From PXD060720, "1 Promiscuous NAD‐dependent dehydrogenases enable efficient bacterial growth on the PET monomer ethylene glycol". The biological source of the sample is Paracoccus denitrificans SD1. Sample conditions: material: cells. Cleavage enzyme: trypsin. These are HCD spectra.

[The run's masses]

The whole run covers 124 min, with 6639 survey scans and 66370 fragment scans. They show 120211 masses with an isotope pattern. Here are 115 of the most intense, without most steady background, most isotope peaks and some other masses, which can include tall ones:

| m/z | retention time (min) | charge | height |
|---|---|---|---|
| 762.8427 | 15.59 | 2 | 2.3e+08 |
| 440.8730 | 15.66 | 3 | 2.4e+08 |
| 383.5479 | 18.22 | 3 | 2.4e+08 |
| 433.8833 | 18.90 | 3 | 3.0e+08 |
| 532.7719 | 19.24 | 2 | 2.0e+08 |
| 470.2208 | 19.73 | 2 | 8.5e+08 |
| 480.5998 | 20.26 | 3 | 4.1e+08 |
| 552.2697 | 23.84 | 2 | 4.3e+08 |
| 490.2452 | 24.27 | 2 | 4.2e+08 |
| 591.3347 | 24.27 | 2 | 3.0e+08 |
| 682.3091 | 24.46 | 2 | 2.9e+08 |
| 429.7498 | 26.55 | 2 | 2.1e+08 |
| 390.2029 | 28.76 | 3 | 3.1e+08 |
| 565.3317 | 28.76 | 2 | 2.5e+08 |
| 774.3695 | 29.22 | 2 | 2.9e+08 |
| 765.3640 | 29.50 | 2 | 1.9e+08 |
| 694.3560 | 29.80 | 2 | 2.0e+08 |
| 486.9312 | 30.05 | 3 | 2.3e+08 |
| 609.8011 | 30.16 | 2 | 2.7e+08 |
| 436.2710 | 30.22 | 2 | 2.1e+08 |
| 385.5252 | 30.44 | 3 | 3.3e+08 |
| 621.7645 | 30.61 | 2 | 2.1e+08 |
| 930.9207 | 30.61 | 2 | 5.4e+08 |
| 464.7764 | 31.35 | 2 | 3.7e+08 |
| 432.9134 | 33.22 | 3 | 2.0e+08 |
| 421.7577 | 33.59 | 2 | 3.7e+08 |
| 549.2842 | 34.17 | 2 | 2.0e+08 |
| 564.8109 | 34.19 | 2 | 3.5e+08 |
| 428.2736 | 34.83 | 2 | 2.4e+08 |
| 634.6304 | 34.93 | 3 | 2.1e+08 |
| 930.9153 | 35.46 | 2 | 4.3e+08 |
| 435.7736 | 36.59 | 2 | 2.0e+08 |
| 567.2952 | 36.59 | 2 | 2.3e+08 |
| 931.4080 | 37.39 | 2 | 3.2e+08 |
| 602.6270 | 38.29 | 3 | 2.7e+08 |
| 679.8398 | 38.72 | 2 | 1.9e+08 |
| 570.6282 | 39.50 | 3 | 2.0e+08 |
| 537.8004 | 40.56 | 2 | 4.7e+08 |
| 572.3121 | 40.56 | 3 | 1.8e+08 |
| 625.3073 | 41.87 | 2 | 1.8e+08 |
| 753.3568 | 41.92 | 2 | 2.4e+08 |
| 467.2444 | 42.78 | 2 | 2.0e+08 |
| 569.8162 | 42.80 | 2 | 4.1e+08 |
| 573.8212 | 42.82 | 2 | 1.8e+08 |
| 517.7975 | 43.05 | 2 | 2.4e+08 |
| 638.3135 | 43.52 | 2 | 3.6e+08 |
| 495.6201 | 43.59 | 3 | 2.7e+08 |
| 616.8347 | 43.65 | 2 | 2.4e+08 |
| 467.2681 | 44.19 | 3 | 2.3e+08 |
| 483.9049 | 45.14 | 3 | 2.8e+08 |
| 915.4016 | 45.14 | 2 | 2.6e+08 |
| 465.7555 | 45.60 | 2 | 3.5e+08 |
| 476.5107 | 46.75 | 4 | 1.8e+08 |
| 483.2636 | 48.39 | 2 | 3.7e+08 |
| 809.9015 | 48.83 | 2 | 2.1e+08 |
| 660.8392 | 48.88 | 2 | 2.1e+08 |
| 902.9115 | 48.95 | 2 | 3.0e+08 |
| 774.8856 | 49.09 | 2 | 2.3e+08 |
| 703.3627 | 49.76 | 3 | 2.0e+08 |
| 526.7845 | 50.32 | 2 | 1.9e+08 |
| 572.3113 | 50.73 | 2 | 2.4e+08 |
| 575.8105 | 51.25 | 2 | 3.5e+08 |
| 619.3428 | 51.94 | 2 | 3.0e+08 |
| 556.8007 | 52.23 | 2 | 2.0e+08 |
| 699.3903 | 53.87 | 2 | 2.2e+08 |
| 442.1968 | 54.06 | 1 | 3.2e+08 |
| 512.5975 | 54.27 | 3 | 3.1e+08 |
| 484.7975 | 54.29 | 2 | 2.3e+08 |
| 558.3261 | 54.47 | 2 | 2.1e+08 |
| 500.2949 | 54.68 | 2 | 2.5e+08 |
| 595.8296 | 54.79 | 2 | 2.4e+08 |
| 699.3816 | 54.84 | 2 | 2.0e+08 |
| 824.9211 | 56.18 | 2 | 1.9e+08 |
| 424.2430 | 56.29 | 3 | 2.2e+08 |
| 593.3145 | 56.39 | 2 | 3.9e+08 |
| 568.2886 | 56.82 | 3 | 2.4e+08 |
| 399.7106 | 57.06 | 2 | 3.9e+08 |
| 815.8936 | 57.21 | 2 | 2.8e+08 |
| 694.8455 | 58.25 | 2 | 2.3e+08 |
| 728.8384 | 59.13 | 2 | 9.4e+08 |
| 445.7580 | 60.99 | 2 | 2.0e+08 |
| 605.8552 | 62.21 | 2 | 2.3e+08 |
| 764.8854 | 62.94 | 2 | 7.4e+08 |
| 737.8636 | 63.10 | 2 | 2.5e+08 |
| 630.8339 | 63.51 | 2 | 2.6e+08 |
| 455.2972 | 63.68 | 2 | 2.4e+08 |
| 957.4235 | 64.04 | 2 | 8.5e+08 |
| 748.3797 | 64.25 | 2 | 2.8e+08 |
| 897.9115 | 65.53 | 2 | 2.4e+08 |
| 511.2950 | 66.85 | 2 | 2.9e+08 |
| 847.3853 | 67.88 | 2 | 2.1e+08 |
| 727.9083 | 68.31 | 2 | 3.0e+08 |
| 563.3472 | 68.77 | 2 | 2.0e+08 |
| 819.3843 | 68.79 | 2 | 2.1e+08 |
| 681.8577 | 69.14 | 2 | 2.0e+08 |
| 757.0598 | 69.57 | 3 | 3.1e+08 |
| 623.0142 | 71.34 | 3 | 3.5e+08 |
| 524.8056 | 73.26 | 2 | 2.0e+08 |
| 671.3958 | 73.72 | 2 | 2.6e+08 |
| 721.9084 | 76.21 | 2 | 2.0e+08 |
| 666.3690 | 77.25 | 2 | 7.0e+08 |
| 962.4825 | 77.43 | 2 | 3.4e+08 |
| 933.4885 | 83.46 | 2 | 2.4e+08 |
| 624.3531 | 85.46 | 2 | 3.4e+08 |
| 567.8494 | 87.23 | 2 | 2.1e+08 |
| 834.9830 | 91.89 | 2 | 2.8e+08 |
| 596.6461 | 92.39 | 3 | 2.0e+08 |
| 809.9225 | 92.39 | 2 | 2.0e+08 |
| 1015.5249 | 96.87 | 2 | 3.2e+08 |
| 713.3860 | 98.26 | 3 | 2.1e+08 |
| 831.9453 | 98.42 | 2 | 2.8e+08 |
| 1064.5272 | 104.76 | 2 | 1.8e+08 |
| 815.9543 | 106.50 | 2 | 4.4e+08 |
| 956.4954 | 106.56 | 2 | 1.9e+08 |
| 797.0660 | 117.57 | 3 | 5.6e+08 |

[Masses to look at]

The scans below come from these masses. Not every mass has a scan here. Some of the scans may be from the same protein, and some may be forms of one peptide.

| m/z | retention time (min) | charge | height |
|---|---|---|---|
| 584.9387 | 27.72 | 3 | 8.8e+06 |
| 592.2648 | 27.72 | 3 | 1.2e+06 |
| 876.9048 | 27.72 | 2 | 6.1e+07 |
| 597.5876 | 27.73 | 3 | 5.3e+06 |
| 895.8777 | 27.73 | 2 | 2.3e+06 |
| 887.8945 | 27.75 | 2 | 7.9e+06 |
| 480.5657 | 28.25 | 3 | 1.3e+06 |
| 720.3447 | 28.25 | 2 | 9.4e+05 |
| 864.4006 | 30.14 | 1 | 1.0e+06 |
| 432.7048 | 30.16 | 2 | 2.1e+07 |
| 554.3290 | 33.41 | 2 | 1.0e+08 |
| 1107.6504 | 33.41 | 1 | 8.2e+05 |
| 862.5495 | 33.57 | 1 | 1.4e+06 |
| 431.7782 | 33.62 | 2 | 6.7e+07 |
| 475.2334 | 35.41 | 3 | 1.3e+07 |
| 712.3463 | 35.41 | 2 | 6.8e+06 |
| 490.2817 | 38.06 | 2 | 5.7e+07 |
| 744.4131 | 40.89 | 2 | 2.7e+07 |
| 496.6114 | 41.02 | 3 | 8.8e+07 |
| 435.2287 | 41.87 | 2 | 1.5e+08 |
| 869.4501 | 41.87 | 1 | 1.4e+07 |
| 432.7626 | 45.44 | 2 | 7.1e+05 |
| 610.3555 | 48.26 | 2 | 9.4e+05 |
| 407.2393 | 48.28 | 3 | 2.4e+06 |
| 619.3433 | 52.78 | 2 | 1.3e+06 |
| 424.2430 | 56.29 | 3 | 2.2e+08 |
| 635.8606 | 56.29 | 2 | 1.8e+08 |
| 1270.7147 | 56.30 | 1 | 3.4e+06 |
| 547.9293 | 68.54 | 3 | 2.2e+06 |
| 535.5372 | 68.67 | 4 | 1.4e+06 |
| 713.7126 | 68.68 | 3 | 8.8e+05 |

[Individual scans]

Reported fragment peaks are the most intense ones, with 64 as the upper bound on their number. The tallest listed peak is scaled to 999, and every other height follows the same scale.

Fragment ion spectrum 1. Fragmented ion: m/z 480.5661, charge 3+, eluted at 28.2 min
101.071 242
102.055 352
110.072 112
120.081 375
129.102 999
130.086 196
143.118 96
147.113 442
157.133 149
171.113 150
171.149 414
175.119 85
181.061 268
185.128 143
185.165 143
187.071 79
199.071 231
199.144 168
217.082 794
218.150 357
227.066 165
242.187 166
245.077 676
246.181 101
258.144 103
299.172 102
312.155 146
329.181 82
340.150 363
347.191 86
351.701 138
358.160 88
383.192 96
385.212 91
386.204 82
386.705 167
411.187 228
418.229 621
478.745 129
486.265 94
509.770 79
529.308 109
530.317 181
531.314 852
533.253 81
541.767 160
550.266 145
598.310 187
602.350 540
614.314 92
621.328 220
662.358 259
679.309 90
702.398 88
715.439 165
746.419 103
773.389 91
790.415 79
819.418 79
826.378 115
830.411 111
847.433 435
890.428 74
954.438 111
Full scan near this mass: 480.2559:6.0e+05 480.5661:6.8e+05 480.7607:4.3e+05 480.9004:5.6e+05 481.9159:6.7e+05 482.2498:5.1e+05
Proposed peptide: DELKQFEM(+15.99)QQK
Posterior probability: 99%
Source protein: Polysaccharide biosynthesis protein CapD (Pden_0093, A1AY66)
Explained peaks: 147.113 (y1) | 550.266 (y4) | 679.309 (y5) | 826.378 (y6) | 954.438 (y7) | 541.767 (y8(2+)) | 598.310 (y9(2+)) | 245.077 (b2) | 358.160 (b3) | 614.314 (b5) | 890.428 (b7) | 129.102 (y1-H2O) | 130.086 (y1-NH3) | 258.144 (y2-NH3) | 386.204 (y3-NH3) | 486.265 (y4-CH4SO) | 509.770 (y8-CH4SO(2+)) | 533.253 (y8-NH3(2+)) | 227.066 (b2-H2O) | 340.150 (b3-H2O) | 217.082 (a2) | 101.071 (Q immonium) | 102.055 (E immonium) | 120.081 (F immonium)
Probable second peptide in the scan: LGQMGEVVK (2+, m/z 480.76): 171.113 (b2) | 246.181 (y2) | 299.172 (b3) | 531.314 (y5) | 662.358 (y6) | 790.415 (y7) | 847.433 (y8)

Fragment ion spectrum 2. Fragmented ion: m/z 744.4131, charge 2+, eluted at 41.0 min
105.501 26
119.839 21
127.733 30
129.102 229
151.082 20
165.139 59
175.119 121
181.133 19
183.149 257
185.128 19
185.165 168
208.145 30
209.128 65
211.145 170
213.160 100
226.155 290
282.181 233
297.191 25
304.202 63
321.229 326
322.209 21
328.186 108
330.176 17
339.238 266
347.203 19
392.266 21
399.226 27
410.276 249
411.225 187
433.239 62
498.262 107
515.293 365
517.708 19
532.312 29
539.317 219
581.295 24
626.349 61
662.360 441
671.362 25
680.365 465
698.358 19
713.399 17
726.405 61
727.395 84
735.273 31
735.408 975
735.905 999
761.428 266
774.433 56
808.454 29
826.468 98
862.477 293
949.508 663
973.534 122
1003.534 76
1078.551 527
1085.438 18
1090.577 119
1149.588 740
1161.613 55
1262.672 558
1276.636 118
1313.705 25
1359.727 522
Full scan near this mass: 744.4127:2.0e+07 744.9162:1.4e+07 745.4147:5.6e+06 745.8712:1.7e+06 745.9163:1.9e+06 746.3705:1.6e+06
Proposed peptide: KPLAESTVFPAATR
Posterior probability: 99%
Source protein: Large ribosomal subunit protein uL3 (rplC, A1B027)
Explained peaks: 175.119 (y1) | 347.203 (y3) | 515.293 (y5) | 662.360 (y6) | 761.428 (y7) | 862.477 (y8) | 949.508 (y9) | 1078.551 (y10) | 1149.588 (y11) | 1262.672 (y12) | 1359.727 (y13) | 680.365 (y13(2+)) | 226.155 (b2) | 339.238 (b3) | 410.276 (b4) | 539.317 (b5) | 626.349 (b6) | 727.395 (b7) | 826.468 (b8) | 973.534 (b9) | 1313.705 (b13) | 330.176 (y3-NH3) | 498.262 (y5-NH3) | 671.362 (y13-H2O(2+)) | 208.145 (b2-H2O) | 209.128 (b2-NH3) | 321.229 (b3-H2O) | 322.209 (b3-NH3) | 392.266 (b4-H2O) | 808.454 (b8-H2O) | 735.408 (p-H2O(2+)) | 735.905 (p-NH3(2+)) | 183.149 (internal PL-CO) | 185.128 (internal LA) | 211.145 (internal PL) | 282.181 (internal PLA) | 411.225 (internal PLAE)
Probable second peptide in the scan: VLDASTQEIVNTAK (2+, m/z 744.90): 213.160 (b2) | 328.186 (b3) | 399.226 (b4) | 433.239 (y4) | 532.312 (y5) | 774.433 (y7) | 1003.534 (y9) | 1090.577 (y10) | 1161.613 (y11) | 1276.636 (y12)

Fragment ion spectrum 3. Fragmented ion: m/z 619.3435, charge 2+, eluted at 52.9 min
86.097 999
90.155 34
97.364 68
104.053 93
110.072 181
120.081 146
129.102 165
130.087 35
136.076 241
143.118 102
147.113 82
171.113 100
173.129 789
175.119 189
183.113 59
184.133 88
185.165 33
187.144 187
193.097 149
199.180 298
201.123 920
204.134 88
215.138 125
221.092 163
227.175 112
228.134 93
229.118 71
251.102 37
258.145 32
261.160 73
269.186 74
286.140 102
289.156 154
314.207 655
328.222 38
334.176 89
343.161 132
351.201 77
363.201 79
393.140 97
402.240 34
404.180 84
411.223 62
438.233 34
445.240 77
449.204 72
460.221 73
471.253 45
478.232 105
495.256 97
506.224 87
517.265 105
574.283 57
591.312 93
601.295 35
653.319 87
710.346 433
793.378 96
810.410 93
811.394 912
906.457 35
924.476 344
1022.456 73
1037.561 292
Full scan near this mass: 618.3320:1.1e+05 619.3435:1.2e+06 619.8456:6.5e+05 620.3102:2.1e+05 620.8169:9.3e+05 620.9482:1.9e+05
Proposed peptide: SILITGGTGSFGK
Posterior probability: 99%
Source protein: Polysaccharide biosynthesis protein CapD (Pden_0093, A1AY66)
Explained peaks: 147.113 (y1) | 204.134 (y2) | 351.201 (y3) | 438.233 (y4) | 495.256 (y5) | 653.319 (y7) | 710.346 (y8) | 811.394 (y9) | 924.476 (y10) | 1037.561 (y11) | 201.123 (b2) | 314.207 (b3) | 129.102 (y1-H2O) | 130.087 (y1-NH3) | 334.176 (y3-NH3) | 478.232 (y5-NH3) | 793.378 (y9-H2O) | 183.113 (b2-H2O) | 173.129 (a2) | 187.144 (internal IT-CO) | 199.180 (internal IL-CO) | 215.138 (internal IT) | 227.175 (internal IL) | 328.222 (internal LIT) | 86.097 (L/I immonium) | 120.081 (F immonium)

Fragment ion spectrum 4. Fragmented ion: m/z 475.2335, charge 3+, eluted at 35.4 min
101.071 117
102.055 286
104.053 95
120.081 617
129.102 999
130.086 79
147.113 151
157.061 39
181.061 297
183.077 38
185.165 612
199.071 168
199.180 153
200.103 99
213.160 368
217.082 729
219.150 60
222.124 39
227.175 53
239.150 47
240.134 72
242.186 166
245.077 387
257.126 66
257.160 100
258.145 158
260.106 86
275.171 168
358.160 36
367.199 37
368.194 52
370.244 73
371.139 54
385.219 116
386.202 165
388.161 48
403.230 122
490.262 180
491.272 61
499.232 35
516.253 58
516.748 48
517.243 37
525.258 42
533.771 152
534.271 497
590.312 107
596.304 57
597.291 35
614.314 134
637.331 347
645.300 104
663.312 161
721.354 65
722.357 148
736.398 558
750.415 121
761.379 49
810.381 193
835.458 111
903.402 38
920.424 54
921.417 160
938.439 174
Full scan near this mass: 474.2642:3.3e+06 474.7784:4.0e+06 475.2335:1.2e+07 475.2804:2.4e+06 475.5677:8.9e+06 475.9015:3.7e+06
Against scan 1, this peptide measures about 16.00 Da lighter. Shared peaks include that scan's b2, b3, b5 and y1. Shifted by that mass, divided by the ion's charge: scan 1's y4 to 534.271, y5 to 663.312, y6 to 810.381, y7 to 938.439, y8(2+) to 533.771.
Proposed peptide: DELKQFEMQQK
Posterior probability: 99%
Source protein: Polysaccharide biosynthesis protein CapD (Pden_0093, A1AY66)
Explained peaks: 147.113 (y1) | 275.171 (y2) | 403.230 (y3) | 534.271 (y4) | 663.312 (y5) | 810.381 (y6) | 938.439 (y7) | 533.771 (y8(2+)) | 590.312 (y9(2+)) | 245.077 (b2) | 358.160 (b3) | 614.314 (b5) | 761.379 (b6) | 129.102 (y1-H2O) | 130.086 (y1-NH3) | 257.160 (y2-H2O) | 258.145 (y2-NH3) | 385.219 (y3-H2O) | 386.202 (y3-NH3) | 517.243 (y4-NH3) | 645.300 (y5-H2O) | 920.424 (y7-H2O) | 921.417 (y7-NH3) | 525.258 (y8-NH3(2+)) | 596.304 (b5-H2O) | 597.291 (b5-NH3) | 217.082 (a2) | 242.186 (internal LK) | 257.126 (internal QQ) | 260.106 (internal MQ) | 370.244 (internal LKQ) | 101.071 (Q immonium) | 102.055 (E immonium) | 104.053 (M immonium) | 120.081 (F immonium)

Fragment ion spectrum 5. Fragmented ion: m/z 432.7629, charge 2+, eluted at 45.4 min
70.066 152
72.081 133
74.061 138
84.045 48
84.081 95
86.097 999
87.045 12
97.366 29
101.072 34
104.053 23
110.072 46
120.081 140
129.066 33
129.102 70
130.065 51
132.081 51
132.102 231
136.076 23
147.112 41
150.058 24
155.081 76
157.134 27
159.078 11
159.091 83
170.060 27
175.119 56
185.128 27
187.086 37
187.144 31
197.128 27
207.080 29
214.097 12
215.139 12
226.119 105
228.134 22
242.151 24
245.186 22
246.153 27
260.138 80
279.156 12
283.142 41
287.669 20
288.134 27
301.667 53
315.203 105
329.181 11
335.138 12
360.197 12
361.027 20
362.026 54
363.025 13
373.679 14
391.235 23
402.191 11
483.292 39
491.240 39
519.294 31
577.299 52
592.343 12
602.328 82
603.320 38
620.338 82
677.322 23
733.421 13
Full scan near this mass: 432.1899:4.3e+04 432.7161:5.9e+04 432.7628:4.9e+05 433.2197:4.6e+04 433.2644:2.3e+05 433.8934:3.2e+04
Proposed peptide: KYVQTLL
Posterior probability: 80%
Source protein: Polysaccharide biosynthesis protein CapD (Pden_0093, A1AY66), if the peptide is right
Explained peaks: 132.102 (y1) | 245.186 (y2) | 391.235 (b3) | 519.294 (b4) | 620.338 (b5) | 733.421 (b6) | 602.328 (b5-H2O) | 603.320 (b5-NH3) | 301.667 (b5-H2O(2+)) | 592.343 (a5) | 187.144 (internal TL-CO) | 197.128 (internal TL-H2O) | 215.139 (internal TL) | 228.134 (internal VQ) | 329.181 (internal VQT) | 72.081 (V immonium) | 74.061 (T immonium) | 84.045 (Q-NH3 immonium) | 84.081 (K-NH3 immonium) | 86.097 (L/I immonium) | 101.072 (Q immonium) | 136.076 (Y immonium)

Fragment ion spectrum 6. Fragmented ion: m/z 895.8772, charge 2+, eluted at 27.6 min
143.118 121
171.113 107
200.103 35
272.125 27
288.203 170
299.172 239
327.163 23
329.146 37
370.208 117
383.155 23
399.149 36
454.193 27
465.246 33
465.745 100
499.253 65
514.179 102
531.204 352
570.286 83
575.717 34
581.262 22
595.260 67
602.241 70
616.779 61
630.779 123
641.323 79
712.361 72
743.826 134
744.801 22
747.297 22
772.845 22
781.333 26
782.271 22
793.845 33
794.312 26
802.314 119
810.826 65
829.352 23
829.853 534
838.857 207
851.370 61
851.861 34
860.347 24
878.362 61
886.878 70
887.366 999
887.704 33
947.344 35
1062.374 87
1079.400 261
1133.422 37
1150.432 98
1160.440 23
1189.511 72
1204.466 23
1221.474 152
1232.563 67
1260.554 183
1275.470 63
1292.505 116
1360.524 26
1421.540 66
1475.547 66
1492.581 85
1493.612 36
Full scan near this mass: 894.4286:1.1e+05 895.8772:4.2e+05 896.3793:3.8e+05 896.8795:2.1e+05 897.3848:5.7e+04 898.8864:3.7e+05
Proposed peptide: AVQAEAAAPAEAAAPEGDN plus a calcium ion in place of two protons (+37.947 Da), site not determined
Posterior probability: 90%
Source protein: Large ribosomal subunit protein uL3 (rplC, A1B027)
Explained peaks: 531.204 (y5) | 602.241 (y6) | 1079.400 (y11) | 1150.432 (y12) | 1221.474 (y13) | 1292.505 (y14) | 1421.540 (y15) | 1492.581 (y16) | 171.113 (b2) | 299.172 (b3) | 370.208 (b4) | 499.253 (b5) | 570.286 (b6) | 641.323 (b7) | 712.361 (b8) | 1189.511 (b13) | 1260.554 (b14) | 514.179 (y5-NH3) | 1062.374 (y11-NH3) | 1275.470 (y14-NH3) | 1475.547 (y16-NH3) | 143.118 (a2) | 1232.563 (a14) | 886.878 (p-H2O(2+)) | 887.366 (p-NH3(2+)) | 200.103 (internal QA) | 272.125 (internal AEA) | 329.146 (internal QAE) | 399.149 (internal PEGD)

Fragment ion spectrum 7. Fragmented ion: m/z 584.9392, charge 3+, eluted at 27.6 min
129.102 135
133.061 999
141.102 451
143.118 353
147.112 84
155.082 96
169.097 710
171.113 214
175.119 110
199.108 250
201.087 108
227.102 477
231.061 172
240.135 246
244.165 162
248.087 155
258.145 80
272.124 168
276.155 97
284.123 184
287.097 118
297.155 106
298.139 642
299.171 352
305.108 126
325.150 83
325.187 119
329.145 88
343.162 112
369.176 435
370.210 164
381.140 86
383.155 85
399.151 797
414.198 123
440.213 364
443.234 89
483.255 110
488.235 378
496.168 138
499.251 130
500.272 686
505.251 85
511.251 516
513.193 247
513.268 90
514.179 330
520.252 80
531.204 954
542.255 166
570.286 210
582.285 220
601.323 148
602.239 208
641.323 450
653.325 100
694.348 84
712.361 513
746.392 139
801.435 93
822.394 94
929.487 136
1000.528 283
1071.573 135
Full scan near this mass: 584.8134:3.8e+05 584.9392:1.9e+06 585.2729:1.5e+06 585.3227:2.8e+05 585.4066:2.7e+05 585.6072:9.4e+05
Relative to scan 6, the neutral mass is about 37.94 Da lighter. The peaks in common include scan 6's b3, b4, b5, b6, b7, b8, y5 and y6.
Proposed peptide: AVQAEAAAPAEAAAPEGDN
Posterior probability: 99%
Source protein: Large ribosomal subunit protein uL3 (rplC, A1B027)
Explained peaks: 133.061 (y1) | 248.087 (y2) | 305.108 (y3) | 531.204 (y5) | 602.239 (y6) | 171.113 (b2) | 299.171 (b3) | 370.210 (b4) | 499.251 (b5) | 570.286 (b6) | 641.323 (b7) | 712.361 (b8) | 231.061 (y2-NH3) | 287.097 (y3-H2O) | 513.193 (y5-H2O) | 514.179 (y5-NH3) | 694.348 (b8-H2O) | 143.118 (a2) | 240.135 (internal AAP) | 272.124 (internal AEA) | 284.123 (internal PEG) | 298.139 (internal PAE) | 329.145 (internal QAE) | 343.162 (internal AEAA) | 369.176 (internal APAE) | 399.151 (internal PEGD) | 440.213 (internal PAEAA) | 511.251 (internal PAEAAA)

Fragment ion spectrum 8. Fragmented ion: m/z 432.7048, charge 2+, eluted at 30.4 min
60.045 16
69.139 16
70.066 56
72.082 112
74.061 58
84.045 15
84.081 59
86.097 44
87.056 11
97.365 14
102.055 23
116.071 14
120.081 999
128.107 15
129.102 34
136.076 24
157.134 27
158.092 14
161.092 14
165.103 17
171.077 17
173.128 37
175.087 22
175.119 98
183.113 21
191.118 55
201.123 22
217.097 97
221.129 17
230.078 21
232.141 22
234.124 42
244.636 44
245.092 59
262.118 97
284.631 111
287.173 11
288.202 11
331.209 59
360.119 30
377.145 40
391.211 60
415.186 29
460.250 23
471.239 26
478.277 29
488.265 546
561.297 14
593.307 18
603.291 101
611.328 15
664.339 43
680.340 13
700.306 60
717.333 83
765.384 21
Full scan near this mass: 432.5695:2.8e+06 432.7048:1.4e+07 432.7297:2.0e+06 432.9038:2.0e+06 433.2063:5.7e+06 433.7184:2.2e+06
Proposed peptide: FNDPCIR
Posterior probability: 90%
Source protein: Polysaccharide biosynthesis protein CapD (Pden_0093, A1AY66)
Explained peaks: 175.119 (y1) | 288.202 (y2) | 391.211 (y3) | 488.265 (y4) | 244.636 (y4(2+)) | 603.291 (y5) | 717.333 (y6) | 262.118 (b2) | 377.145 (b3) | 158.092 (y1-NH3) | 471.239 (y4-NH3) | 700.306 (y6-NH3) | 245.092 (b2-NH3) | 360.119 (b3-NH3) | 234.124 (a2) | 230.078 (internal ND) | 70.066 (P immonium) | 86.097 (L/I immonium) | 87.056 (N immonium) | 120.081 (F immonium)

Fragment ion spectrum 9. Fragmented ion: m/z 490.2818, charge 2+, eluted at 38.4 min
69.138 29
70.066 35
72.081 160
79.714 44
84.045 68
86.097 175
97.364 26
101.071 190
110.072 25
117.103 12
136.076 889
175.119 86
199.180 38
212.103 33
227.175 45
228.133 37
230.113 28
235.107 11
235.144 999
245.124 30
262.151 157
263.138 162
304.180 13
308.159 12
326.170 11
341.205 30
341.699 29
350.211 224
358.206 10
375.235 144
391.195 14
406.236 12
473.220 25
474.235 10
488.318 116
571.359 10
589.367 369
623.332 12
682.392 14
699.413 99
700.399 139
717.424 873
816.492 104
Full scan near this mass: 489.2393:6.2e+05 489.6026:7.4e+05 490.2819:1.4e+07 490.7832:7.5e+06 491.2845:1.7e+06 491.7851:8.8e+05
Proposed peptide: YVQTLLSR
Posterior probability: 99%
Source protein: Polysaccharide biosynthesis protein CapD (Pden_0093, A1AY66)
Explained peaks: 175.119 (y1) | 262.151 (y2) | 375.235 (y3) | 488.318 (y4) | 589.367 (y5) | 717.424 (y6) | 816.492 (y7) | 263.138 (b2) | 391.195 (b3) | 358.206 (y3-NH3) | 571.359 (y5-H2O) | 699.413 (y6-H2O) | 350.211 (y6-H2O(2+)) | 474.235 (b4-H2O) | 700.399 (b6-H2O) | 235.144 (a2) | 199.180 (internal LL-CO) | 212.103 (internal QT-H2O) | 227.175 (internal LL) | 228.133 (internal VQ) | 230.113 (internal QT) | 72.081 (V immonium) | 84.045 (Q-NH3 immonium) | 86.097 (L/I immonium) | 101.071 (Q immonium) | 136.076 (Y immonium)

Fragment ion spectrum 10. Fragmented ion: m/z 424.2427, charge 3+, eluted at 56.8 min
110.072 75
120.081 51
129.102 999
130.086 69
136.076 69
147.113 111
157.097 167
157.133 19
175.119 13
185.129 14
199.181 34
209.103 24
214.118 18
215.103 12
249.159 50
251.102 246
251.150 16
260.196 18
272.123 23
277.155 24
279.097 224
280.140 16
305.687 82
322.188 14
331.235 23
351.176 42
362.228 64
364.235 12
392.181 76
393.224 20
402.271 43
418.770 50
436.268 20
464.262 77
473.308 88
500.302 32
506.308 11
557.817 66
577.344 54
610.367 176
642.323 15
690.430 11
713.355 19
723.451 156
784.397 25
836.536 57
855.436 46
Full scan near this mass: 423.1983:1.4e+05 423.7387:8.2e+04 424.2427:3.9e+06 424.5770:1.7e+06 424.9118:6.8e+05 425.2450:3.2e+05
Proposed peptide: GVDYIIHAAALK
Posterior probability: 99%
Source protein: Polysaccharide biosynthesis protein CapD (Pden_0093, A1AY66)
Explained peaks: 147.113 (y1) | 260.196 (y2) | 331.235 (y3) | 402.271 (y4) | 473.308 (y5) | 610.367 (y6) | 305.687 (y6(2+)) | 723.451 (y7) | 362.228 (y7(2+)) | 836.536 (y8) | 418.770 (y8(2+)) | 500.302 (y9(2+)) | 557.817 (y10(2+)) | 157.097 (b2) | 272.123 (b3) | 130.086 (y1-NH3) | 129.102 (a2) | 157.133 (internal AL-CO) | 185.129 (internal AL) | 209.103 (internal HA) | 214.118 (internal AAA) | 215.103 (internal VD) | 249.159 (internal YI-CO) | 251.102 (internal DY-CO) | 251.150 (internal IH) | 277.155 (internal YI) | 279.097 (internal DY) | 280.140 (internal HAA) | 322.188 (internal IHA) | 351.176 (internal HAAA) | 364.235 (internal IIH) | 392.181 (internal DYI) | 393.224 (internal IHAA) | 110.072 (H immonium) | 136.076 (Y immonium)

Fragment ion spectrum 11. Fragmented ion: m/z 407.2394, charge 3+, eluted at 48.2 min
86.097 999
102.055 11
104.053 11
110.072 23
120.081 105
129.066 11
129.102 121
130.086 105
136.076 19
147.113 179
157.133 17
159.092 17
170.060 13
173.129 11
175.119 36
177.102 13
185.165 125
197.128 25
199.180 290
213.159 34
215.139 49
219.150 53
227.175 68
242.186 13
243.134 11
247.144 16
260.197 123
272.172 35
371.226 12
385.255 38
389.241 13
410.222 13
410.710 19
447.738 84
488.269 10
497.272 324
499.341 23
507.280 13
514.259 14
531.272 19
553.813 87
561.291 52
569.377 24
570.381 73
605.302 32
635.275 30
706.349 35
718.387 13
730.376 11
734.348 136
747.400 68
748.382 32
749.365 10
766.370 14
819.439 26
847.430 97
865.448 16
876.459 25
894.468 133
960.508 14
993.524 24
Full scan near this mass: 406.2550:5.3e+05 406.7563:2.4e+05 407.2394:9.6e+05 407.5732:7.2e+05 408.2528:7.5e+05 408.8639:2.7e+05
Proposed peptide: IIVFSRDELK
Posterior probability: 99%
Source protein: Polysaccharide biosynthesis protein CapD (Pden_0093, A1AY66)
Explained peaks: 147.113 (y1) | 260.197 (y2) | 389.241 (y3) | 747.400 (y6) | 894.468 (y7) | 447.738 (y7(2+)) | 497.272 (y8(2+)) | 553.813 (y9(2+)) | 227.175 (b2) | 960.508 (b8) | 129.102 (y1-H2O) | 130.086 (y1-NH3) | 242.186 (y2-H2O) | 371.226 (y3-H2O) | 730.376 (y6-NH3) | 876.459 (y7-H2O) | 488.269 (y8-H2O(2+)) | 199.180 (a2) | 185.165 (internal IV-CO) | 213.159 (internal IV) | 215.139 (internal EL-CO) | 219.150 (internal VF-CO) | 243.134 (internal EL) | 247.144 (internal VF) | 514.259 (internal RDEL) | 86.097 (L/I immonium) | 102.055 (E immonium) | 120.081 (F immonium)

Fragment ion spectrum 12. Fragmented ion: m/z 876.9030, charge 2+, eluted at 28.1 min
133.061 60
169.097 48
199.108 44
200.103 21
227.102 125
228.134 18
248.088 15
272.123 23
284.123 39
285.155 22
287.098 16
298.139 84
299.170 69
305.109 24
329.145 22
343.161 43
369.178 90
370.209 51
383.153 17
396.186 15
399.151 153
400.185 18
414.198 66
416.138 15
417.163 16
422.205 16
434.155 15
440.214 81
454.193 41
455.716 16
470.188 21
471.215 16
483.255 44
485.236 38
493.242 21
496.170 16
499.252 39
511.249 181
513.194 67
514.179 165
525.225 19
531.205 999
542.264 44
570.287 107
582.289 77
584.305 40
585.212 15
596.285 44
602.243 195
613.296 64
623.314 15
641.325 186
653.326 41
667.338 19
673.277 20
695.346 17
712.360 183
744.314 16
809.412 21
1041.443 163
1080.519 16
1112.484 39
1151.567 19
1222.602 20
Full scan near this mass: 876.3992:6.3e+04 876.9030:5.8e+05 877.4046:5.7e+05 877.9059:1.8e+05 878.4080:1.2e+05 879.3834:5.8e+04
The same neutral mass as scan 7, in a different charge state and at about the same time. The peaks in common include that scan's b6, b7, b8, y1, y2, y3, y5 and y6.
Proposed peptide: AVQAEAAAPAEAAAPEGDN
Posterior probability: 99%
Source protein: Large ribosomal subunit protein uL3 (rplC, A1B027)
Explained peaks: 133.061 (y1) | 248.088 (y2) | 305.109 (y3) | 434.155 (y4) | 531.205 (y5) | 602.243 (y6) | 673.277 (y7) | 744.314 (y8) | 1041.443 (y11) | 1112.484 (y12) | 299.170 (b3) | 370.209 (b4) | 499.252 (b5) | 570.287 (b6) | 641.325 (b7) | 712.360 (b8) | 809.412 (b9) | 1080.519 (b12) | 1151.567 (b13) | 1222.602 (b14) | 287.098 (y3-H2O) | 416.138 (y4-H2O) | 513.194 (y5-H2O) | 514.179 (y5-NH3) | 585.212 (y6-NH3) | 623.314 (b7-H2O) | 169.097 (internal AP) | 199.108 (internal PE-CO) | 200.103 (internal QA) | 227.102 (internal PE) | 228.134 (internal VQ) | 272.123 (internal AEA) | 284.123 (internal PEG) | 298.139 (internal PAE) | 329.145 (internal QAE) | 343.161 (internal AEAA) | 369.178 (internal APAE) | 399.151 (internal PEGD) | 400.185 (internal QAEA) | 440.214 (internal PAEAA) | 511.249 (internal PAEAAA)

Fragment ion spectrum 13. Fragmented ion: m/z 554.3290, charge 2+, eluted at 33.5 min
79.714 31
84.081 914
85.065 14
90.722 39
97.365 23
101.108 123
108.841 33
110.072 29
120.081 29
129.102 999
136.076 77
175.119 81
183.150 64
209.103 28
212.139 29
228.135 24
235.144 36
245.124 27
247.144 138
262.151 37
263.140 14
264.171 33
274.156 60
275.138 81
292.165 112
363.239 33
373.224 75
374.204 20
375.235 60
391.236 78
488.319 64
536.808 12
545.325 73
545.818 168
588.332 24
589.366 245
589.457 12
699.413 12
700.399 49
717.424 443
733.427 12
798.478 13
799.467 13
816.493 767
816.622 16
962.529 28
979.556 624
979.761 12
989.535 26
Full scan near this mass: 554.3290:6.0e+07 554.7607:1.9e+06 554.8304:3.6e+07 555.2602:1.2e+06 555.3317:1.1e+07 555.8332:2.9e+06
Relative to scan 9, the neutral mass is about 128.09 Da heavier. The peaks in common include scan 9's y1, y2, y3, y4, y5, y6 and y7. Moved by the same mass: that scan's b2 to 391.236 (b3 here).
Proposed peptide: KYVQTLLSR
Posterior probability: 99%
Source protein: Polysaccharide biosynthesis protein CapD (Pden_0093, A1AY66)
Explained peaks: 175.119 (y1) | 262.151 (y2) | 375.235 (y3) | 488.319 (y4) | 589.366 (y5) | 717.424 (y6) | 816.493 (y7) | 979.556 (y8) | 292.165 (b2) | 391.236 (b3) | 733.427 (b6) | 245.124 (y2-NH3) | 699.413 (y6-H2O) | 700.399 (y6-NH3) | 798.478 (y7-H2O) | 799.467 (y7-NH3) | 962.529 (y8-NH3) | 274.156 (b2-H2O) | 275.138 (b2-NH3) | 373.224 (b3-H2O) | 374.204 (b3-NH3) | 101.108 (a1) | 264.171 (a2) | 363.239 (a3) | 545.325 (p-H2O(2+)) | 545.818 (p-NH3(2+)) | 228.135 (internal VQ) | 235.144 (internal YV-CO) | 263.140 (internal YV) | 84.081 (K-NH3 immonium) | 136.076 (Y immonium)

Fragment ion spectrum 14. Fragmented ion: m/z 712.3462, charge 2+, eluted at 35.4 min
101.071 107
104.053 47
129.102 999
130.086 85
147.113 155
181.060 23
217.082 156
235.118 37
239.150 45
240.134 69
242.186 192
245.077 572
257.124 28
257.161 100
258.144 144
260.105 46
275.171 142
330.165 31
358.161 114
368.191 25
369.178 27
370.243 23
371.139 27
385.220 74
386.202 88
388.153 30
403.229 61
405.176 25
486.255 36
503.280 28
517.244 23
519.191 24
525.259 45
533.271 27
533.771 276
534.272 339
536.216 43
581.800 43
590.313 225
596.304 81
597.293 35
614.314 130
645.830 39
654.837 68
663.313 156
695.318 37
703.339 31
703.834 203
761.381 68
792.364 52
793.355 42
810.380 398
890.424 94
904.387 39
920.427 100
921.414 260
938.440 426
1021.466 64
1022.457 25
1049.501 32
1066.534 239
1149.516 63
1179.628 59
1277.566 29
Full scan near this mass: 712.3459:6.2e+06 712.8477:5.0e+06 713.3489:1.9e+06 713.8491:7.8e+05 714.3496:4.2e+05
Same neutral mass as scan 4, at another charge and at about the same time. Shared peaks include scan 4's y2, y3, y4, y5, y6, y7, y8(2+) and y9(2+).
Proposed peptide: DELKQFEMQQK
Posterior probability: 99%
Source protein: Polysaccharide biosynthesis protein CapD (Pden_0093, A1AY66)
Explained peaks: 147.113 (y1) | 275.171 (y2) | 403.229 (y3) | 534.272 (y4) | 663.313 (y5) | 810.380 (y6) | 938.440 (y7) | 1066.534 (y8) | 533.771 (y8(2+)) | 1179.628 (y9) | 590.313 (y9(2+)) | 654.837 (y10(2+)) | 245.077 (b2) | 358.161 (b3) | 486.255 (b4) | 614.314 (b5) | 761.381 (b6) | 890.424 (b7) | 1021.466 (b8) | 1149.516 (b9) | 129.102 (y1-H2O) | 130.086 (y1-NH3) | 257.161 (y2-H2O) | 258.144 (y2-NH3) | 385.220 (y3-H2O) | 386.202 (y3-NH3) | 517.244 (y4-NH3) | 792.364 (y6-H2O) | 793.355 (y6-NH3) | 920.427 (y7-H2O) | 921.414 (y7-NH3) | 1049.501 (y8-NH3) | 525.259 (y8-NH3(2+)) | 581.800 (y9-NH3(2+)) | 645.830 (y10-H2O(2+)) | 596.304 (b5-H2O) | 597.293 (b5-NH3) | 217.082 (a2) | 330.165 (a3) | 703.339 (p-H2O(2+)) | 703.834 (p-NH3(2+)) | 242.186 (internal LK) | 257.124 (internal QQ) | 260.105 (internal MQ) | 370.243 (internal LKQ) | 405.176 (internal QFE) | 533.271 (internal KQFE) | 536.216 (internal QFEM) | 101.071 (Q immonium) | 104.053 (M immonium)

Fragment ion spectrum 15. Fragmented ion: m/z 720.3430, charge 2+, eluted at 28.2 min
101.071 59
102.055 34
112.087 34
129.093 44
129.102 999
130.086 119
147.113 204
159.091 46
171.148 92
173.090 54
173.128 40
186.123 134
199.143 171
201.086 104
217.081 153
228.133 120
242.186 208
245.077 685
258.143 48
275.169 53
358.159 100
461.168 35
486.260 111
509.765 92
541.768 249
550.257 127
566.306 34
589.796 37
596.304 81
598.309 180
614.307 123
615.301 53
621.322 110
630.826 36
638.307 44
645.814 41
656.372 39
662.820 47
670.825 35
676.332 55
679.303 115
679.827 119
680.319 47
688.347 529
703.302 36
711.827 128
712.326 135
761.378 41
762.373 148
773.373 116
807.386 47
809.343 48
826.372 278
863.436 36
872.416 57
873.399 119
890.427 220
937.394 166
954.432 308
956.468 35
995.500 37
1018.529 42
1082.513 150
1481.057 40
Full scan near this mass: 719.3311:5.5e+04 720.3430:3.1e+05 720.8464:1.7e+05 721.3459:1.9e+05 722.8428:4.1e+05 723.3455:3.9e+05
The same neutral mass as scan 1, at another charge and at about the same time. Recurring here: that scan's b7, y1, y4, y5, y6, y7, y8(2+) and y9(2+).
Proposed peptide: DELKQFEM(+15.99)QQK
Posterior probability: 99%
Source protein: Polysaccharide biosynthesis protein CapD (Pden_0093, A1AY66)
Explained peaks: 147.113 (y1) | 275.169 (y2) | 550.257 (y4) | 679.303 (y5) | 826.372 (y6) | 954.432 (y7) | 1082.513 (y8) | 541.768 (y8(2+)) | 598.309 (y9(2+)) | 662.820 (y10(2+)) | 245.077 (b2) | 358.159 (b3) | 486.260 (b4) | 614.307 (b5) | 761.378 (b6) | 890.427 (b7) | 129.102 (y1-H2O) | 130.086 (y1-NH3) | 258.143 (y2-NH3) | 762.373 (y6-CH4SO) | 809.343 (y6-NH3) | 937.394 (y7-NH3) | 1018.529 (y8-CH4SO) | 509.765 (y8-CH4SO(2+)) | 566.306 (y9-CH4SO(2+)) | 589.796 (y9-NH3(2+)) | 630.826 (y10-CH4SO(2+)) | 596.304 (b5-H2O) | 872.416 (b7-H2O) | 873.399 (b7-NH3) | 217.081 (a2) | 688.347 (p-CH4SO(2+)) | 711.827 (p-NH3(2+)) | 242.186 (internal LK) | 101.071 (Q immonium) | 102.055 (E immonium) | 712.326 (p-NH3(2+) 13C)

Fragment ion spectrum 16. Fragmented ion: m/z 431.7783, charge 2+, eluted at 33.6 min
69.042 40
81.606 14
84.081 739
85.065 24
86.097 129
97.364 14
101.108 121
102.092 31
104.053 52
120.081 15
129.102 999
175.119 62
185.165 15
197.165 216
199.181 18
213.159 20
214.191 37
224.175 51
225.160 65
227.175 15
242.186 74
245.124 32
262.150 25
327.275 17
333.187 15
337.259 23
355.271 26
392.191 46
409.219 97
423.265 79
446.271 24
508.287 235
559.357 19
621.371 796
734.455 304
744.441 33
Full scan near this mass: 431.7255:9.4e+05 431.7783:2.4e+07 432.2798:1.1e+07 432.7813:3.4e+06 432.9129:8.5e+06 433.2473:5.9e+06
Proposed peptide: KIIVFSR
Posterior probability: 99%
Source protein: Polysaccharide biosynthesis protein CapD (Pden_0093, A1AY66)
Explained peaks: 175.119 (y1) | 262.150 (y2) | 409.219 (y3) | 508.287 (y4) | 621.371 (y5) | 734.455 (y6) | 242.186 (b2) | 355.271 (b3) | 245.124 (y2-NH3) | 392.191 (y3-NH3) | 224.175 (b2-H2O) | 225.160 (b2-NH3) | 337.259 (b3-H2O) | 101.108 (a1) | 214.191 (a2) | 327.275 (a3) | 423.265 (p-NH3(2+)) | 185.165 (internal IV-CO) | 199.181 (internal II-CO) | 213.159 (internal IV) | 227.175 (internal II) | 84.081 (K-NH3 immonium) | 86.097 (L/I immonium) | 120.081 (F immonium)

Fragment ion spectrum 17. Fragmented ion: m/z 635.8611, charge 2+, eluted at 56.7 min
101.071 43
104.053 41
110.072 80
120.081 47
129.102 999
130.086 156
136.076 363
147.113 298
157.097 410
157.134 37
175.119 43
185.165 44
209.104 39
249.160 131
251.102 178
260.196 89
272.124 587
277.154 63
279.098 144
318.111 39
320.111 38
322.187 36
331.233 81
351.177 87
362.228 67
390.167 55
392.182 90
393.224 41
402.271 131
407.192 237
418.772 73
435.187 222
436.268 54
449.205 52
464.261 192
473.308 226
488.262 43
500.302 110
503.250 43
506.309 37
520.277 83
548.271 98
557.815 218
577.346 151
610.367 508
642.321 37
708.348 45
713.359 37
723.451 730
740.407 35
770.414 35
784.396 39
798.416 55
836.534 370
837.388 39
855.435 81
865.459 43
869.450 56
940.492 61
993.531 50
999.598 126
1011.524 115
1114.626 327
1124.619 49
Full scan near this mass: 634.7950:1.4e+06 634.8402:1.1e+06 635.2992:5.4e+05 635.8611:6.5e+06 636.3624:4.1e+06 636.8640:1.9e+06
Same neutral mass as scan 10, at another charge and at about the same time. The peaks in common include scan 10's y5, y6, y7, y7(2+), y8, y8(2+), y9(2+) and y10(2+).
Proposed peptide: GVDYIIHAAALK
Posterior probability: 99%
Source protein: Polysaccharide biosynthesis protein CapD (Pden_0093, A1AY66)
Explained peaks: 147.113 (y1) | 260.196 (y2) | 331.233 (y3) | 402.271 (y4) | 473.308 (y5) | 610.367 (y6) | 723.451 (y7) | 362.228 (y7(2+)) | 836.534 (y8) | 418.772 (y8(2+)) | 999.598 (y9) | 500.302 (y9(2+)) | 1114.626 (y10) | 557.815 (y10(2+)) | 157.097 (b2) | 272.124 (b3) | 435.187 (b4) | 548.271 (b5) | 798.416 (b7) | 869.450 (b8) | 940.492 (b9) | 1011.524 (b10) | 1124.619 (b11) | 130.086 (y1-NH3) | 129.102 (a2) | 407.192 (a4) | 520.277 (a5) | 770.414 (a7) | 209.104 (internal HA) | 249.160 (internal YI-CO) | 251.102 (internal DY-CO) | 277.154 (internal YI) | 279.098 (internal DY) | 322.187 (internal IHA) | 351.177 (internal HAAA) | 392.182 (internal DYI) | 393.224 (internal IHAA) | 110.072 (H immonium) | 136.076 (Y immonium)

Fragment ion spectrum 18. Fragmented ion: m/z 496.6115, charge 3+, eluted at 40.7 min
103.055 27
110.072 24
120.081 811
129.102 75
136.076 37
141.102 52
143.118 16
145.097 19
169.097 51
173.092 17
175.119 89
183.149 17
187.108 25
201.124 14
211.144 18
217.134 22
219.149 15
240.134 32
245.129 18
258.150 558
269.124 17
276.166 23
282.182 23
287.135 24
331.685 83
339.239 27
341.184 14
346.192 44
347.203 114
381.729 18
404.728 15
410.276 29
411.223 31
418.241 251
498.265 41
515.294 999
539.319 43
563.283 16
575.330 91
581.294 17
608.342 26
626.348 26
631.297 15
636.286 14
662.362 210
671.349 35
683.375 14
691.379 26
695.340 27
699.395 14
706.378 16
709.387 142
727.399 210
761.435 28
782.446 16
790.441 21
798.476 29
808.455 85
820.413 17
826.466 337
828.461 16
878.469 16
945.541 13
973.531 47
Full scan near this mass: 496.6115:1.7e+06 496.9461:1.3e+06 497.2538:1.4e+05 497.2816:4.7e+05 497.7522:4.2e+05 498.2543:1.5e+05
Same neutral mass as scan 2, in a different charge state and at about the same time. Shared peaks include scan 2's b7, b8, b9, y1, y3, y5, y6 and y7.
Proposed peptide: KPLAESTVFPAATR
Posterior probability: 99%
Source protein: Large ribosomal subunit protein uL3 (rplC, A1B027)
Explained peaks: 175.119 (y1) | 276.166 (y2) | 347.203 (y3) | 418.241 (y4) | 515.294 (y5) | 258.150 (y5(2+)) | 662.362 (y6) | 331.685 (y6(2+)) | 761.435 (y7) | 339.239 (b3) | 410.276 (b4) | 539.319 (b5) | 626.348 (b6) | 727.399 (b7) | 826.466 (b8) | 973.531 (b9) | 498.265 (y5-NH3) | 608.342 (b6-H2O) | 709.387 (b7-H2O) | 808.455 (b8-H2O) | 404.728 (b8-H2O(2+)) | 798.476 (a8) | 945.541 (a9) | 141.102 (internal PA-CO) | 145.097 (internal AT-CO) | 169.097 (internal PA) | 173.092 (internal AT) | 183.149 (internal PL-CO) | 201.124 (internal TV) | 211.144 (internal PL) | 217.134 (internal FP-CO) | 240.134 (internal PAA) | 245.129 (internal FP) | 282.182 (internal PLA) | 341.184 (internal PAAT) | 411.223 (internal PLAE) | 120.081 (F immonium)

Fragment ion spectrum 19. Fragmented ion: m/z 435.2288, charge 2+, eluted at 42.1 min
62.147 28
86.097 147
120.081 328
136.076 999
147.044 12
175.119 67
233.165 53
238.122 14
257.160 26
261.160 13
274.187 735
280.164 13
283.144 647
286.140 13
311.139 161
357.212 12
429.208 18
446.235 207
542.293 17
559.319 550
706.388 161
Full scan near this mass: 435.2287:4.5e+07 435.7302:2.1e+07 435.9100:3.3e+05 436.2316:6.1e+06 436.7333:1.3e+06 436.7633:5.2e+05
Proposed peptide: YFIGDVR
Posterior probability: 99%
Source protein: Polysaccharide biosynthesis protein CapD (Pden_0093, A1AY66)
Explained peaks: 175.119 (y1) | 274.187 (y2) | 446.235 (y4) | 559.319 (y5) | 280.164 (y5(2+)) | 706.388 (y6) | 311.139 (b2) | 257.160 (y2-NH3) | 429.208 (y4-NH3) | 542.293 (y5-NH3) | 283.144 (a2) | 233.165 (internal FI-CO) | 261.160 (internal FI) | 286.140 (internal IGD) | 86.097 (L/I immonium) | 120.081 (F immonium) | 136.076 (Y immonium)

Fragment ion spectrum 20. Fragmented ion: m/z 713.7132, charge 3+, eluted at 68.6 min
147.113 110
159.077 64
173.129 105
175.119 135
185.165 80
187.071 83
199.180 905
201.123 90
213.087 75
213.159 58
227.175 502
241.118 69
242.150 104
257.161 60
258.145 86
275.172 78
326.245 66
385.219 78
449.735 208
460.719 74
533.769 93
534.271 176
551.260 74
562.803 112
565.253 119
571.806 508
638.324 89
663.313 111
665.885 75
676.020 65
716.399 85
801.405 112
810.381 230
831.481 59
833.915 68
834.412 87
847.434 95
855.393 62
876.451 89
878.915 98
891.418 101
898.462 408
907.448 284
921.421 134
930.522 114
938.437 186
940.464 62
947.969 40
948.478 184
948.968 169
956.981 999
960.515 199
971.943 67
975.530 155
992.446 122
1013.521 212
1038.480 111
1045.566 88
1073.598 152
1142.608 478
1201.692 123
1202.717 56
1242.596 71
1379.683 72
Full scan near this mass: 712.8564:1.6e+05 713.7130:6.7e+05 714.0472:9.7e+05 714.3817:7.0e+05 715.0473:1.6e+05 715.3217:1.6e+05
Compared with scan 4, the neutral mass is about 715.44 Da heavier. The peaks in common include that scan's y1, y2, y4, y5, y6, y7 and y8(2+). Moved by the same mass: that scan's b2 to 960.515 (b8 here), b3 to 1073.598 (b9 here).
Proposed peptide: IIVFSRDELKQFEMQQK
Posterior probability: 99%
Source protein: Polysaccharide biosynthesis protein CapD (Pden_0093, A1AY66)
Explained peaks: 147.113 (y1) | 275.172 (y2) | 534.271 (y4) | 663.313 (y5) | 810.381 (y6) | 938.437 (y7) | 533.769 (y8(2+)) | 833.915 (y13(2+)) | 907.448 (y14(2+)) | 956.981 (y15(2+)) | 638.324 (y15(3+)) | 1013.521 (y16(2+)) | 676.020 (y16(3+)) | 227.175 (b2) | 326.245 (b3) | 960.515 (b8) | 1073.598 (b9) | 1201.692 (b10) | 257.161 (y2-H2O) | 258.145 (y2-NH3) | 385.219 (y3-H2O) | 921.421 (y7-NH3) | 460.719 (y7-H2O(2+)) | 947.969 (y15-H2O(2+)) | 199.180 (a2) | 185.165 (internal IV-CO) | 213.159 (internal IV) | 834.412 (y13(2+) 13C)

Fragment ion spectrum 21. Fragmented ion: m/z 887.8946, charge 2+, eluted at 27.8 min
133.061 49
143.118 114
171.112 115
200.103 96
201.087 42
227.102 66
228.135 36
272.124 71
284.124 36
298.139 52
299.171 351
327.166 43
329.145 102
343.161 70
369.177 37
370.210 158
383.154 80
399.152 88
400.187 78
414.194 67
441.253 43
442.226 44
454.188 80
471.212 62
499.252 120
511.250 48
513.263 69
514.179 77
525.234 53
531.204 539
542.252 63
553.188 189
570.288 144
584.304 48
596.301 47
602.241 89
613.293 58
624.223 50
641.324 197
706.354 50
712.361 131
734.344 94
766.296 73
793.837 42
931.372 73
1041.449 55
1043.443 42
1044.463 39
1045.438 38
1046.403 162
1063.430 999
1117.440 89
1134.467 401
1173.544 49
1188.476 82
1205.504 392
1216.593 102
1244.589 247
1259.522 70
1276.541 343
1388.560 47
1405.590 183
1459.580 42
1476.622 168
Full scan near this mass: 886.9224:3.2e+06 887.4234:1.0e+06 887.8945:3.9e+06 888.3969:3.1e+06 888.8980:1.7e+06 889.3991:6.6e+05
Compared with scan 7, the neutral mass is about 21.98 Da heavier. Shared peaks include that scan's b4, b5, b6, b7, b8, y1, y5 and y6.
Proposed peptide: AVQAEAAAPAEAAAPEGDN with a sodium ion in place of a proton (+21.982 Da); the site is not settled
Posterior probability: 90%
Source protein: Large ribosomal subunit protein uL3 (rplC, A1B027)
Explained peaks: 133.061 (y1) | 531.204 (y5) | 602.241 (y6) | 1063.430 (y11) | 1134.467 (y12) | 1205.504 (y13) | 1276.541 (y14) | 1405.590 (y15) | 1476.622 (y16) | 171.112 (b2) | 299.171 (b3) | 370.210 (b4) | 499.252 (b5) | 570.288 (b6) | 641.324 (b7) | 712.361 (b8) | 1173.544 (b13) | 1244.589 (b14) | 514.179 (y5-NH3) | 1046.403 (y11-NH3) | 1117.440 (y12-NH3) | 1188.476 (y13-NH3) | 1259.522 (y14-NH3) | 1388.560 (y15-NH3) | 143.118 (a2) | 1216.593 (a14) | 200.103 (internal QA) | 201.087 (internal AE) | 227.102 (internal PE) | 228.135 (internal VQ) | 272.124 (internal AEA) | 284.124 (internal PEG) | 298.139 (internal APE) | 329.145 (internal QAE) | 343.161 (internal AEAA) | 369.177 (internal AAPE) | 399.152 (internal PEGD)

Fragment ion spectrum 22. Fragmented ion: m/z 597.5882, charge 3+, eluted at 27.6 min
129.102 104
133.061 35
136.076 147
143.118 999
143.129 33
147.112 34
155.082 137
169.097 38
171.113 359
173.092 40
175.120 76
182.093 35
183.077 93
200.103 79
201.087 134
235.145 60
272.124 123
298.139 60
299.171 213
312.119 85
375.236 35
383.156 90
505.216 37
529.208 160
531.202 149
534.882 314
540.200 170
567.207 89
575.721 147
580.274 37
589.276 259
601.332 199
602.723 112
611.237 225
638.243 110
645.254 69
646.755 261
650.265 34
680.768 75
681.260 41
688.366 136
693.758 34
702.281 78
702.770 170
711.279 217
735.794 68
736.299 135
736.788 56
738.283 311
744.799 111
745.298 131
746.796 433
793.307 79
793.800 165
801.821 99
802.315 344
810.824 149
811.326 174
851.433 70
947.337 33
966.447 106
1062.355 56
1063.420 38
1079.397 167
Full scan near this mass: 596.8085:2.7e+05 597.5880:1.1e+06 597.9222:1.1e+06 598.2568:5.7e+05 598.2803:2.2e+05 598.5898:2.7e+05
The same neutral mass and time as scan 6, whose b2, b3, y5 and y11 recur. So it is probably the same peptide, though this scan can't settle it alone.
Proposed peptide: none found

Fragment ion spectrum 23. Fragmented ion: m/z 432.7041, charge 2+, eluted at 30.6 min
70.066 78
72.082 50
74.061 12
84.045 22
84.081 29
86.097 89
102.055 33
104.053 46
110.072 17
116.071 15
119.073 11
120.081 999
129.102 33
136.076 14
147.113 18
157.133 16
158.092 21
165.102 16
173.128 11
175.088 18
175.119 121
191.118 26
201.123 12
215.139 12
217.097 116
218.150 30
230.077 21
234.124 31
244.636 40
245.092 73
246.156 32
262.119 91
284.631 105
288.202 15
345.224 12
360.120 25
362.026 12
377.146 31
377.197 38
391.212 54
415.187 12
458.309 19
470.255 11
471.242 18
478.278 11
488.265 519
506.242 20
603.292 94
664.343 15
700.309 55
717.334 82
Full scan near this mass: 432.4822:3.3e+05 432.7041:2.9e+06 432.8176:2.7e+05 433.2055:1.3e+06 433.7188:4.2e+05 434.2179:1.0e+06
The same precursor as scan 8 and at about the same time. Recurring here: that scan's b3, y1, y2, y3, y4, y4(2+), y5 and y6.
Proposed peptide: FNDPCIR
Posterior probability: 90%
Source protein: Polysaccharide biosynthesis protein CapD (Pden_0093, A1AY66)
Explained peaks: 175.119 (y1) | 288.202 (y2) | 391.212 (y3) | 488.265 (y4) | 244.636 (y4(2+)) | 603.292 (y5) | 717.334 (y6) | 262.119 (b2) | 377.146 (b3) | 158.092 (y1-NH3) | 470.255 (y4-H2O) | 471.242 (y4-NH3) | 700.309 (y6-NH3) | 245.092 (b2-NH3) | 360.120 (b3-NH3) | 234.124 (a2) | 230.077 (internal ND) | 70.066 (P immonium) | 86.097 (L/I immonium) | 120.081 (F immonium)

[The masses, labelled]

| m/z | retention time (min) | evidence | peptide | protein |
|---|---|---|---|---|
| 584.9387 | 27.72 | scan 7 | AVQAEAAAPAEAAAPEGDN | rplC |
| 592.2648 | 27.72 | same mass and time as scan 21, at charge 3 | AVQAEAAAPAEAAAPEGDN with a sodium ion in place of a proton (+21.982 Da); the site is not settled | rplC |
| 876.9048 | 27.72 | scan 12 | AVQAEAAAPAEAAAPEGDN | rplC |
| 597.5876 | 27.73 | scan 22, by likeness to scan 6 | AVQAEAAAPAEAAAPEGDN, carrying a calcium ion in place of two protons (+37.947 Da) at an undetermined site | rplC |
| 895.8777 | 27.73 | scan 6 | AVQAEAAAPAEAAAPEGDN + a calcium ion in place of two protons (+37.947 Da) (site open) | rplC |
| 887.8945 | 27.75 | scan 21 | AVQAEAAAPAEAAAPEGDN + a sodium ion in place of a proton (+21.982 Da) (site open) | rplC |
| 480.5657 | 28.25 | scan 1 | DELKQFEM(+15.99)QQK | Polysaccharide biosynthesis protein CapD (A1AY66) |
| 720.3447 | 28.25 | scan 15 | DELKQFEM(+15.99)QQK | Polysaccharide biosynthesis protein CapD (A1AY66) |
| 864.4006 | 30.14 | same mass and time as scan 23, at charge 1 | FNDPCIR | Polysaccharide biosynthesis protein CapD (A1AY66) |
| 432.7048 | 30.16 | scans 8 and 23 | FNDPCIR | Polysaccharide biosynthesis protein CapD (A1AY66) |
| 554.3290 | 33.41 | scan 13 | KYVQTLLSR | Polysaccharide biosynthesis protein CapD (A1AY66) |
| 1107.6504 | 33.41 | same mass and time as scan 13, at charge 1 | KYVQTLLSR | Polysaccharide biosynthesis protein CapD (A1AY66) |
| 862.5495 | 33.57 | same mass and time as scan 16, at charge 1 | KIIVFSR | Polysaccharide biosynthesis protein CapD (A1AY66) |
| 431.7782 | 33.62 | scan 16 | KIIVFSR | Polysaccharide biosynthesis protein CapD (A1AY66) |
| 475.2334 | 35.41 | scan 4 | DELKQFEMQQK | Polysaccharide biosynthesis protein CapD (A1AY66) |
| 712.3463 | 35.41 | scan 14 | DELKQFEMQQK | Polysaccharide biosynthesis protein CapD (A1AY66) |
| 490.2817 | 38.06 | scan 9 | YVQTLLSR | Polysaccharide biosynthesis protein CapD (A1AY66) |
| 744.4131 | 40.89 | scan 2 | KPLAESTVFPAATR | rplC |
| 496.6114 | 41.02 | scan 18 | KPLAESTVFPAATR | rplC |
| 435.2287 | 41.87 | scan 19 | YFIGDVR | Polysaccharide biosynthesis protein CapD (A1AY66) |
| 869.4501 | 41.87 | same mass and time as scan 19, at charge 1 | YFIGDVR | Polysaccharide biosynthesis protein CapD (A1AY66) |
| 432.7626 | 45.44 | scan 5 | KYVQTLL (uncertain) | Polysaccharide biosynthesis protein CapD (A1AY66), if the peptide is right |
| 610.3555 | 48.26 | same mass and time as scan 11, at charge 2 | IIVFSRDELK | Polysaccharide biosynthesis protein CapD (A1AY66) |
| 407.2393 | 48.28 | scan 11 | IIVFSRDELK | Polysaccharide biosynthesis protein CapD (A1AY66) |
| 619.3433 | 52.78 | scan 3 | SILITGGTGSFGK | Polysaccharide biosynthesis protein CapD (A1AY66) |
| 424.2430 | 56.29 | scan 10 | GVDYIIHAAALK | Polysaccharide biosynthesis protein CapD (A1AY66) |
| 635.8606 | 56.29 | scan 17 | GVDYIIHAAALK | Polysaccharide biosynthesis protein CapD (A1AY66) |
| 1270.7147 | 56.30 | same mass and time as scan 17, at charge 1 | GVDYIIHAAALK | Polysaccharide biosynthesis protein CapD (A1AY66) |
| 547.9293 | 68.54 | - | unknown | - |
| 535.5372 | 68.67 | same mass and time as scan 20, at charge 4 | IIVFSRDELKQFEMQQK | Polysaccharide biosynthesis protein CapD (A1AY66) |
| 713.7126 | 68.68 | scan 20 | IIVFSRDELKQFEMQQK | Polysaccharide biosynthesis protein CapD (A1AY66) |

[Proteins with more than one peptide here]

- Scans 1, 3, 4, 8, 9, 10, 11, 13, 14, 15, 16, 17, 19, 20 and 23: 10 peptides of Polysaccharide biosynthesis protein CapD (Pden_0093, A1AY66). These scans cover residues 6-27, 32-63 and 74-85 of its 333 residues. Scan 5 may belong here too.
- Scans 2, 6, 7, 12, 18 and 21: 2 peptides of Large ribosomal subunit protein uL3 (rplC, A1B027). These scans cover residues 211-224 and 227-245 of its 245 residues.